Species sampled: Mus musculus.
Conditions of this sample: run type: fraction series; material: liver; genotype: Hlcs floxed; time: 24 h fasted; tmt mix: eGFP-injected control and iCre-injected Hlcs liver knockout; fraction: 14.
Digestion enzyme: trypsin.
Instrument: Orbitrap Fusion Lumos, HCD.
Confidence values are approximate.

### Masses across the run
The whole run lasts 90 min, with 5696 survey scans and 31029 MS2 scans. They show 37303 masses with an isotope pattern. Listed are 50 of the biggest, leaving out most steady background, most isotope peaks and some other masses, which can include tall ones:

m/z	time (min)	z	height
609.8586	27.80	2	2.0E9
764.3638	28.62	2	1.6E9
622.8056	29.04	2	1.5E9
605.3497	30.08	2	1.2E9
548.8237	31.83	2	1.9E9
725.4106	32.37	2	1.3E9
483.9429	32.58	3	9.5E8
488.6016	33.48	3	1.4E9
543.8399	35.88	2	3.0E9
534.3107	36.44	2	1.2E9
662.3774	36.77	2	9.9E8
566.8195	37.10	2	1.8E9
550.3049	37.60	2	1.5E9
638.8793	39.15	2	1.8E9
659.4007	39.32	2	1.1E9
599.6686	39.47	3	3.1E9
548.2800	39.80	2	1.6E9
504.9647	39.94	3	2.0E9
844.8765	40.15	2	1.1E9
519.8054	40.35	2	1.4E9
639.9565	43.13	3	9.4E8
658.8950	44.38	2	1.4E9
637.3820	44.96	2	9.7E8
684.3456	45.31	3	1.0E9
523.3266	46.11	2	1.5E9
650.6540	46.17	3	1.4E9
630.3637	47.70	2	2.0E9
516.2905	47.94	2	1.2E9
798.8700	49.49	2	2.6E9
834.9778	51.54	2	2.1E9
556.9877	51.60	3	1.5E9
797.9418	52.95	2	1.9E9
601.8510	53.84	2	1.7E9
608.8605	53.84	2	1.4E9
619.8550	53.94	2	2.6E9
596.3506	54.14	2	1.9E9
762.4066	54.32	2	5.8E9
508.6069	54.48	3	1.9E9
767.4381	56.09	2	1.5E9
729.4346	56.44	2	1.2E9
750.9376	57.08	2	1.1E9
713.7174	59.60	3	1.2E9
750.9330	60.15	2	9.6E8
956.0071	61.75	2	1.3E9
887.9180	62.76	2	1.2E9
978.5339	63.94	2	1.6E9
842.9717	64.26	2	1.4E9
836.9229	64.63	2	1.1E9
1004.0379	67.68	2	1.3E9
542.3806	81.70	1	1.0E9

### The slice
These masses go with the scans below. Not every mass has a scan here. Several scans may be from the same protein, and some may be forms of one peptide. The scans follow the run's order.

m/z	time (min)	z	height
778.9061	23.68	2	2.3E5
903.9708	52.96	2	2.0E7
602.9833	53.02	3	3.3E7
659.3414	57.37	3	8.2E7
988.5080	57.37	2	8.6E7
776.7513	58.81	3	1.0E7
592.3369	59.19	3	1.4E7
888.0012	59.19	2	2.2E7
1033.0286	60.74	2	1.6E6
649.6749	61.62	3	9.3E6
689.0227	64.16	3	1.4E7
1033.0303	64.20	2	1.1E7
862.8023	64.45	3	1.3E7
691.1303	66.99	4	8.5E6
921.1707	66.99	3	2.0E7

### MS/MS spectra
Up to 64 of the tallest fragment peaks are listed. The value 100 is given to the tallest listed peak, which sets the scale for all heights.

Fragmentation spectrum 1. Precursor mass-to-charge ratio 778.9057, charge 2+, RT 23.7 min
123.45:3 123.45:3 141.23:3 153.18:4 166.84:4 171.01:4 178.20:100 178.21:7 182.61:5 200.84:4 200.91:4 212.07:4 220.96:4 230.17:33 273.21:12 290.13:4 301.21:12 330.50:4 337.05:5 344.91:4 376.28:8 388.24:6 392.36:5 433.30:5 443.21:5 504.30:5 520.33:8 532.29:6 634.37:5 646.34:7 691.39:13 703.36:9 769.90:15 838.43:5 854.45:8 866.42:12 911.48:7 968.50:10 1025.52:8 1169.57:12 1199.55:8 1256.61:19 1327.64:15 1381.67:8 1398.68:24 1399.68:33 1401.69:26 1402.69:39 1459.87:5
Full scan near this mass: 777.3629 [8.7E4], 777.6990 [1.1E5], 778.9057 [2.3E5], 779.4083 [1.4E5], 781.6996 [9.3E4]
Best candidate: [TMT6plex]-ASGSGGGYGGGSGK[TMT6plex] (confidence 0.99)
Fragment matches:
230.17 whole tag
1256.61 y13
769.90 p-H2O^2
691.39 y6
1169.57 y12
301.21 b1
273.21 a1
866.42 b8
968.50 y9
703.36 b7
520.33 y3
376.28 y1
854.45 y7
1025.52 y10
646.34 b6
911.48 y8
532.29 b4
388.24 b2
504.30 a4
634.37 y5
838.43 a8
433.30 y2

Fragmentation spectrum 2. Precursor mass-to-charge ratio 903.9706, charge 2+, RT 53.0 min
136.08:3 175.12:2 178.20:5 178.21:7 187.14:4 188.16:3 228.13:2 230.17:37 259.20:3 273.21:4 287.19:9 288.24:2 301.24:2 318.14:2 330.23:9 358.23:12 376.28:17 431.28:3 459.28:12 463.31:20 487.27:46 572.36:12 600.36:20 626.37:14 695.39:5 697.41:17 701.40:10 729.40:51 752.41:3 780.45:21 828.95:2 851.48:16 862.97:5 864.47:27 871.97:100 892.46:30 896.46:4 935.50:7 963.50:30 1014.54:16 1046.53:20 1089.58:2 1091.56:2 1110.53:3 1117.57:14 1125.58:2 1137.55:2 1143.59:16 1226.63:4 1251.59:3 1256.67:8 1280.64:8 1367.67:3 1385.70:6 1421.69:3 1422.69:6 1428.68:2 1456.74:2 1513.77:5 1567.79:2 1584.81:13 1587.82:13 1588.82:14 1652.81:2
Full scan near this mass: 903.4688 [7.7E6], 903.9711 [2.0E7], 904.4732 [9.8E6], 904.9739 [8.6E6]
Best candidate: [TMT6plex]-GAEIEYAM[Oxidation]AYSK[TMT6plex] (confidence 0.99)
Fragment matches:
871.97 p-CH4SO^2
729.40 b5
487.27 b3
230.17 whole tag
892.46 b6
963.50 b7
864.47 a6
780.45 y5-CH4SO
1046.53 b8-CH4SO
600.36 b4
463.31 y2
697.41 y4
376.28 y1
851.48 y6-CH4SO
1014.54 y7-CH4SO
1143.59 y8-CH4SO
1117.57 b9-CH4SO
626.37 y3
572.36 a4
459.28 a3
358.23 b2
701.40 a5
330.23 a2
287.19 b1
1280.64 b10-CH4SO
1256.67 y9-CH4SO
935.50 a7
1367.67 b11-CH4SO
136.08 Y immonium
259.20 a1
1110.53 b8

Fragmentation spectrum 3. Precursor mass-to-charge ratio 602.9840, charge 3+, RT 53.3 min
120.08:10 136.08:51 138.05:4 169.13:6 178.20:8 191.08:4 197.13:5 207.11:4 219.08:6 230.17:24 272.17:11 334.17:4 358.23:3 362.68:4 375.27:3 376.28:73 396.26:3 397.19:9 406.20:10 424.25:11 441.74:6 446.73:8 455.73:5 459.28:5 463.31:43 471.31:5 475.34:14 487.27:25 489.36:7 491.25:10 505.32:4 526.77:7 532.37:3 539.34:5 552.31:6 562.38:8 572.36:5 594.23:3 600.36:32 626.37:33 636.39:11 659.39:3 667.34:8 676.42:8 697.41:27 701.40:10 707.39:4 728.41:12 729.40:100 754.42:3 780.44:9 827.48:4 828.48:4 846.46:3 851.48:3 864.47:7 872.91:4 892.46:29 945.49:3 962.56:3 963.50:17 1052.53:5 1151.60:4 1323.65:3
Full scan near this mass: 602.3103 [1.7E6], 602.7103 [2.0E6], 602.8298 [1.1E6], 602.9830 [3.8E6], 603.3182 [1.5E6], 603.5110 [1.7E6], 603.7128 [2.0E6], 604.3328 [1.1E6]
The same neutral mass as scan 2, in a different charge state and at about the same time. The peaks in common include that scan's b4, b5, b6, b7, y1, y2, y3 and y4.
Best candidate: [TMT6plex]-GAEIEYAM[Oxidation]AYSK[TMT6plex] (confidence 0.99)
Fragment matches:
729.40 b5
376.28 y1
136.08 Y immonium
463.31 y2
626.37 y3
600.36 b4
892.46 b6
697.41 y4
487.27 b3
230.17 whole tag
963.50 b7
701.40 a5
406.20 int(IEY)
780.44 y5-CH4SO
864.47 a6
219.08 int(AM[Oxidation])
572.36 a4
459.28 a3
191.08 int(AM[Oxidation]-CO)
851.48 y6-CH4SO
358.23 b2
945.49 b7-H2O

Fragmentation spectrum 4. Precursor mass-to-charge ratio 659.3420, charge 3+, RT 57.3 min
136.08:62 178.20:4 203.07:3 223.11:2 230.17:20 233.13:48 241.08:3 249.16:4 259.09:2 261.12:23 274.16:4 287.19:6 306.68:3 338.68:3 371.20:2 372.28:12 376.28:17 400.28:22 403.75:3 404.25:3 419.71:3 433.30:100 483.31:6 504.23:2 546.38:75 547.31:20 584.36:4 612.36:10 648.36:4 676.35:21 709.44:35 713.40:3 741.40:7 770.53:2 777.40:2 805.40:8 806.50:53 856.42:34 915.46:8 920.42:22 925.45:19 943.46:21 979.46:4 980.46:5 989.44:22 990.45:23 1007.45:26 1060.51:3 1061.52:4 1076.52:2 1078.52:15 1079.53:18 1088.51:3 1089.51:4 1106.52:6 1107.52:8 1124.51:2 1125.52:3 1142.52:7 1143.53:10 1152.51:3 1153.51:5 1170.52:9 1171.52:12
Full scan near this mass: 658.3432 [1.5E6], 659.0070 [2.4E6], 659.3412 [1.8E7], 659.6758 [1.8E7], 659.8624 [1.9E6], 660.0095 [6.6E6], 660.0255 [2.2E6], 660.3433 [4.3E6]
Best candidate: [TMT6plex]-GIM[Oxidation]EEDSYPYIGK[TMT6plex] (confidence 0.99)
Fragment matches:
433.30 y2
546.38 y3
136.08 Y immonium
806.50 y5
233.13 int(YP-CO)
709.44 y4
856.42 b6-CH4SO
1007.45 b7
261.12 int(YP)
990.45 b7-H2O+i
920.42 b6
400.28 b2
989.44 b7-H2O
943.46 b7-CH4SO
676.35 b4
547.31 b3
230.17 whole tag
376.28 y1
372.28 a2
1171.52 b8+i
1143.53 a8+i
612.36 b4-CH4SO
1170.52 b8
805.40 b5
1107.52 b8-CH4SO+i
1142.52 a8
741.40 b5-CH4SO
483.31 b3-CH4SO
1106.52 b8-CH4SO
287.19 b1
980.46 a7+i
1153.51 b8-H2O+i
979.46 a7
648.36 a4
1152.51 b8-H2O
241.08 int(EE-H2O)
404.25 y5^2+i
403.75 y5^2
203.07 int(DS)
259.09 int(EE)
777.40 a5

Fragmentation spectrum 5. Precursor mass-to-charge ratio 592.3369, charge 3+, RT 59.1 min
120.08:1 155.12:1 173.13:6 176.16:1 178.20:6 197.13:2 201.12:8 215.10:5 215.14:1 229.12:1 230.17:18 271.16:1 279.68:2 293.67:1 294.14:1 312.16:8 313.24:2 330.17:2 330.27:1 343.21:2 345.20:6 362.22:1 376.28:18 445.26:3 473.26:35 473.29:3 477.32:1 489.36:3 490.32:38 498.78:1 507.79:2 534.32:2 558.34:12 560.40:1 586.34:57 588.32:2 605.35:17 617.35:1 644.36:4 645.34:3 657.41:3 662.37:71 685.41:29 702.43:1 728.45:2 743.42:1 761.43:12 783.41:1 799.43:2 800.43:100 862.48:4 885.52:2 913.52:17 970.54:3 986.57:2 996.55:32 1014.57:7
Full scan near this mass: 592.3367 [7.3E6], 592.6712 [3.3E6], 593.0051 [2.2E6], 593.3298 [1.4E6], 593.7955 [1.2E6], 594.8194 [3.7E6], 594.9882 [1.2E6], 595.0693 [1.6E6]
Best candidate: [TMT6plex]-DQIVDLTVGN[Deamidated]NK[TMT6plex] (confidence 0.99)
Fragment matches:
800.43 b5
662.37 y4
586.34 b3
490.32 y2
473.26 b2
996.55 b7-H2O
685.41 b4
230.17 whole tag
376.28 y1
913.52 b6
605.35 y3
761.43 y5
558.34 a3
201.12 int(TV)
312.16 int(DLT-H2O)
1014.57 b7
345.20 b1
173.13 int(TV-CO)
215.10 int(VD)
644.36 y4-H2O
862.48 y6
657.41 a4
473.29 y2-NH3
645.34 y4-NH3
445.26 a2
588.32 y3-NH3
197.13 int(LT-H2O)
330.17 int(DLT)
885.52 a6
986.57 a7
215.14 int(LT)
229.12 int(DL)
783.41 b5-NH3

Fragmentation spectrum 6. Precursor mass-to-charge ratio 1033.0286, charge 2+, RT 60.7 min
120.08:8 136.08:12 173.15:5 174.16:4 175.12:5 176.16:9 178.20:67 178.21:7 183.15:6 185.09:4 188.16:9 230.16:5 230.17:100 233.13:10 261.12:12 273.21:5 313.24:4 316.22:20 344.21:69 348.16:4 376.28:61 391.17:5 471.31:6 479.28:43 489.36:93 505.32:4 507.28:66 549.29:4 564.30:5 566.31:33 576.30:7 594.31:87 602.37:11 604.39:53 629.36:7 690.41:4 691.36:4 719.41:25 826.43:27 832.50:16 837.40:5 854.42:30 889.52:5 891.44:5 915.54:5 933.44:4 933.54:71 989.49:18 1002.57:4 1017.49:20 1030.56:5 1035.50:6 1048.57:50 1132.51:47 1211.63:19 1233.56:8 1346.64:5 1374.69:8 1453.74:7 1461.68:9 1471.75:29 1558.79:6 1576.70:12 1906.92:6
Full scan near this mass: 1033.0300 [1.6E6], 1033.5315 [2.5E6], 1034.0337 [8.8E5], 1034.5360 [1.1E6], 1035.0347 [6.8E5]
Best candidate: [TMT6plex]-NYSPYYN[Deamidated]TIDDLK[TMT6plex] (confidence 0.99)
Fragment matches:
230.17 whole tag
489.36 y2
594.31 b3
933.54 y6
344.21 b1
507.28 b2
376.28 y1
604.39 y3
1048.57 y7
1132.51 b7
479.28 a2
566.31 a3
854.42 b5
1471.75 y10
826.43 a5
719.41 y4
316.22 a1
1017.49 b6
1211.63 y8
989.49 a6
832.50 y5
1576.70 b11
261.12 int(PY)
136.08 Y immonium
233.13 int(PY-CO)
1461.68 b10
1233.56 b8
1374.69 y9
1453.74 y10-H2O
576.30 b3-H2O
1558.79 y11
915.54 y6-H2O
1030.56 y7-H2O
837.40 b5-NH3
1346.64 b9
691.36 b4
185.09 int(SP)
348.16 int(YSP)

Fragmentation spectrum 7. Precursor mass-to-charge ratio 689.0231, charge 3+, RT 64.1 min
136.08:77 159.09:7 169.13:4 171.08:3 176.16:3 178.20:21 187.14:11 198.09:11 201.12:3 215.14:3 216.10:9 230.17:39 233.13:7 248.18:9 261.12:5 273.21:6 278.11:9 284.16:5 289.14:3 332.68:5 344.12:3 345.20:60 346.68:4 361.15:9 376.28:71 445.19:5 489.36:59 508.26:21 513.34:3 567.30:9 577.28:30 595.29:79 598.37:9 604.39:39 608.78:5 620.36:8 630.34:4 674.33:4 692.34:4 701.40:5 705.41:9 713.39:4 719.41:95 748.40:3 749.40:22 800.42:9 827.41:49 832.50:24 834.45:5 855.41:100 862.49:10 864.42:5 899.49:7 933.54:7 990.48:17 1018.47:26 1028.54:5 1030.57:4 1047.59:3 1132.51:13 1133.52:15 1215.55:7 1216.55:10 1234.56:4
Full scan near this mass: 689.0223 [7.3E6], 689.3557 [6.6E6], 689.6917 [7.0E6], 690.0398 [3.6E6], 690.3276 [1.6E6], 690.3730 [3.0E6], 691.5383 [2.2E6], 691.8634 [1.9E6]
Same neutral mass as scan 6, in a different charge state, but 3 min later. A modification may sit on another residue here, which would move the fragments between the two sites. The peaks in common include that scan's b7, y1, y2, y3, y4, y5 and y6.
Best candidate: [TMT6plex]-N[Deamidated]YSPYYNTIDDLK[TMT6plex] (confidence 0.99)
Fragment matches:
855.41 b5
719.41 y4
595.29 b3
136.08 Y immonium
376.28 y1
345.20 b1
489.36 y2
827.41 a5
230.17 whole tag
604.39 y3
577.28 b3-H2O
1018.47 b6
832.50 y5
508.26 b2
990.48 a6
1133.52 b7+i
1132.51 b7
198.09 int(NT-H2O)
187.14 int(TI-CO)
1216.55 b8-H2O+i
216.10 int(NT)
278.11 int(YN)
567.30 a3
1215.55 b8-H2O
933.54 y6
233.13 int(PY-CO)
261.12 int(PY)
701.40 y4-H2O
692.34 b4
674.33 b4-H2O
1030.57 y7-NH3
1047.59 y7
215.14 int(TI)

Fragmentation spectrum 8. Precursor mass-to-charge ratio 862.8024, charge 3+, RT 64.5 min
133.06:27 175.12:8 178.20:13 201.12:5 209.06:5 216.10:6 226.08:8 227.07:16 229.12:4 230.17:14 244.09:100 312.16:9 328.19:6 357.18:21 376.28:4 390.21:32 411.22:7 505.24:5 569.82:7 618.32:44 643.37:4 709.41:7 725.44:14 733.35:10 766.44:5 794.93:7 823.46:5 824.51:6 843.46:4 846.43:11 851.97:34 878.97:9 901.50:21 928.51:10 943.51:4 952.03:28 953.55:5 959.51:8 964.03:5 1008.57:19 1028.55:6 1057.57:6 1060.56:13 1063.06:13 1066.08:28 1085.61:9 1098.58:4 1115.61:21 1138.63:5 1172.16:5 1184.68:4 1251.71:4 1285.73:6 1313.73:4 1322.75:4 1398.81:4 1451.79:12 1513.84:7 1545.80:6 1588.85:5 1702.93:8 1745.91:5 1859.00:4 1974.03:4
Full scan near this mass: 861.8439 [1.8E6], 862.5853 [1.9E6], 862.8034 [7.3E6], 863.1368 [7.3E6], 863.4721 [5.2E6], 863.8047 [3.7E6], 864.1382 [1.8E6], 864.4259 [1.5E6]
Best candidate: DQIVDLTVGNNK[TMT6plex]TLLDIDNTR (confidence 0.99)
Fragment matches:
244.09 b2
618.32 y5
851.97 y13^2
390.21 y3
952.03 y15^2
1066.08 y17^2
901.50 y14^2
357.18 b3
1115.61 y18^2
1008.57 y16^2
227.07 b2-NH3
230.17 whole tag
1060.56 y9
846.43 y7
733.35 y6
226.08 b2-H2O
959.51 y8
175.12 y1
1702.93 y13
709.41 y10^2
1513.84 y11-H2O
216.10 a2
1057.57 y17-NH3^2
328.19 int(IVD)
201.12 int(TV)
505.24 y4
1172.16 y19^2
823.46 y12^2
766.44 y11^2
843.46 y13-NH3^2
943.51 y15-NH3^2
643.37 int(GNNK[TMT6plex])
229.12 int(DL)

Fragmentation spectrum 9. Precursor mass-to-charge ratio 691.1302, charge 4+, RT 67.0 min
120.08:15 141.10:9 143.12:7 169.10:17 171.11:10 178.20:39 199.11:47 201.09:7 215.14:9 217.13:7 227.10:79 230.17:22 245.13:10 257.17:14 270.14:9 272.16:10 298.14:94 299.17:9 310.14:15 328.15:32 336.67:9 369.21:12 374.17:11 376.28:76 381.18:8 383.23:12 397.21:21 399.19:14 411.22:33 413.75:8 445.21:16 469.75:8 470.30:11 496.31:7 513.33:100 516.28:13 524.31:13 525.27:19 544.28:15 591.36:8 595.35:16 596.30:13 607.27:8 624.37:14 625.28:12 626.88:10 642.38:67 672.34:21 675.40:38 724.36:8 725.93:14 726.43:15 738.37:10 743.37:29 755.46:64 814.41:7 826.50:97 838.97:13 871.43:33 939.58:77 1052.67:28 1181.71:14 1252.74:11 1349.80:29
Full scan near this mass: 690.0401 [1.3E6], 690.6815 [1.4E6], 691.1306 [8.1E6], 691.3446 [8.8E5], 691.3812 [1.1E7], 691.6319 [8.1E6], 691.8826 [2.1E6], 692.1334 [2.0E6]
Best candidate: FPEAVQAAGLTPETPAEILALEHK[TMT6plex] (confidence 0.99)
Fragment matches:
513.33 y2
826.50 y5
298.14 int(PEA)
227.10 int(PE)
939.58 y6
376.28 y1
642.38 y3
755.46 y4
199.11 int(TP)
675.40 y10^2
871.43 b9
411.22 int(PAEI)
328.15 int(TPE)
1349.80 y10
743.37 b7
1052.67 y7
230.17 whole tag
672.34 b6
397.21 int(PEAV)
525.27 int(PEAVQ)
169.10 int(PA)
595.35 int(PAEILA)
445.21 b4
310.14 int(TPE-H2O)
120.08 F immonium
544.28 b5
726.43 y11^2+i
725.93 y11^2
624.37 y3-H2O
1181.71 y8
257.17 y2^2
399.19 int(ETPA)
838.97 y13^2
596.30 int(PEAVQA)
516.28 a5
524.31 int(PAEIL)
625.28 int(PETPAE)
369.21 int(GLTP)
1252.74 y9
374.17 b3
470.30 y6^2
626.88 y9^2
272.16 int(GLT)
171.11 int(AV)
245.13 b2
270.14 int(TPA)
141.10 int(PA-CO)
299.17 int(AVQ)
215.14 int(LT)
413.75 y5^2
591.36 y8^2
217.13 a2
201.09 int(EA)
814.41 b8
143.12 int(AV-CO)
496.31 y2-NH3

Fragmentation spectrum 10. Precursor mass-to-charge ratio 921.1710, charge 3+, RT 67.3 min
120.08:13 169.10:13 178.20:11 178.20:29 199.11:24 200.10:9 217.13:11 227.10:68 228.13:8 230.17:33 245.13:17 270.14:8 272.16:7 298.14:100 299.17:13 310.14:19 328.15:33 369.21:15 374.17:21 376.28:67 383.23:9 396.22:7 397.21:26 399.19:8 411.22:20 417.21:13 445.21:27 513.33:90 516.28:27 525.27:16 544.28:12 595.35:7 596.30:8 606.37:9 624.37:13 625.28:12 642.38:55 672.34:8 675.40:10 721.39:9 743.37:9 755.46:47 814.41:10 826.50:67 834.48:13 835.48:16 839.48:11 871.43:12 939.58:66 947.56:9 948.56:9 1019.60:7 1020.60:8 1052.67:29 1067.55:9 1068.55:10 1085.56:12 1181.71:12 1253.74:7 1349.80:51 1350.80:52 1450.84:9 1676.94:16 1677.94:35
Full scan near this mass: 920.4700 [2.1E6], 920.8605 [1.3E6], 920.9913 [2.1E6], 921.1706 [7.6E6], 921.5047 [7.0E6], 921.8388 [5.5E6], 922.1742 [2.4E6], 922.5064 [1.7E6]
Same neutral mass as scan 9, at another charge and at about the same time. Shared peaks include scan 9's y3, y4, y5, y6, y7, y8, y10 and y10^2.
Best candidate: FPEAVQAAGLTPETPAEILALEHK[TMT6plex] (confidence 0.99)
Fragment matches:
298.14 int(PEA)
513.33 y2
227.10 int(PE)
376.28 y1
826.50 y5
939.58 y6
642.38 y3
1350.80 y10+i
1349.80 y10
755.46 y4
328.15 int(TPE)
230.17 whole tag
1052.67 y7
516.28 a5
445.21 b4
397.21 int(PEAV)
199.11 int(TP)
374.17 b3
411.22 int(PAEI)
310.14 int(TPE-H2O)
245.13 b2
525.27 int(PEAVQ)
1676.94 y13
369.21 int(GLTP)
169.10 int(PA)
299.17 int(AVQ)
624.37 y3-H2O
417.21 a4
120.08 F immonium
871.43 b9
544.28 b5
625.28 int(PETPAE)
1181.71 y8
1085.56 b11
217.13 a2
1068.55 b11-H2O+i
675.40 y10^2
814.41 b8
743.37 b7
1067.55 b11-H2O
1450.84 y11
200.10 int(QA)
672.34 b6
399.19 int(ETPA)
228.13 int(VQ)
596.30 int(PEAVQA)
270.14 int(TPA)
595.35 int(PAEILA)
272.16 int(GLT)

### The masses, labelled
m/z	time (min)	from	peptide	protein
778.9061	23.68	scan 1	[TMT6plex]-ASGSGGGYGGGSGK[TMT6plex]	KRT9 of Homo sapiens (or a close relative), a contaminant
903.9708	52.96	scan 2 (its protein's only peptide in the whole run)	[TMT6plex]-GAEIEYAM[Oxidation]AYSK[TMT6plex]	Mydgf (rests on one peptide)
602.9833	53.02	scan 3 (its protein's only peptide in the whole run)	[TMT6plex]-GAEIEYAM[Oxidation]AYSK[TMT6plex]	Mydgf (rests on one peptide)
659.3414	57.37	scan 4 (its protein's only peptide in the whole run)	[TMT6plex]-GIM[Oxidation]EEDSYPYIGK[TMT6plex]	Ctsh (rests on one peptide)
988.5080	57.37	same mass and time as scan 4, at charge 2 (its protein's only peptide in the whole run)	[TMT6plex]-GIM[Oxidation]EEDSYPYIGK[TMT6plex]	Ctsh (rests on one peptide)
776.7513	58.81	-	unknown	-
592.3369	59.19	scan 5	[TMT6plex]-DQIVDLTVGN[Deamidated]NK[TMT6plex]	KRT9 of Homo sapiens (or a close relative), a contaminant
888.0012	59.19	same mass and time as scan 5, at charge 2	[TMT6plex]-DQIVDLTVGN[Deamidated]NK[TMT6plex]	KRT9 of Homo sapiens (or a close relative), a contaminant
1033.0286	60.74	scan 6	[TMT6plex]-NYSPYYN[Deamidated]TIDDLK[TMT6plex]	KRT9 of Homo sapiens (or a close relative), a contaminant
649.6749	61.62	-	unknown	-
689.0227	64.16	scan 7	[TMT6plex]-N[Deamidated]YSPYYNTIDDLK[TMT6plex]	KRT9 of Homo sapiens (or a close relative), a contaminant
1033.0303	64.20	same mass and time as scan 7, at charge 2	[TMT6plex]-N[Deamidated]YSPYYNTIDDLK[TMT6plex]	KRT9 of Homo sapiens (or a close relative), a contaminant
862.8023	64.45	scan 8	DQIVDLTVGNNK[TMT6plex]TLLDIDNTR	KRT9 of Homo sapiens (or a close relative), a contaminant
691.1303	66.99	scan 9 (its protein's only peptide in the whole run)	FPEAVQAAGLTPETPAEILALEHK[TMT6plex]	Thnsl2 (rests on one peptide)
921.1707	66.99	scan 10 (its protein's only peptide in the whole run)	FPEAVQAAGLTPETPAEILALEHK[TMT6plex]	Thnsl2 (rests on one peptide)

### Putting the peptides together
- Scans 1, 5, 6, 7 and 8: 4 peptides of Keratin, type I cytoskeletal 9 (KRT9, P35527, Homo sapiens), a common contaminant. These scans cover residues 200-233 and 606-619 of its 623 residues.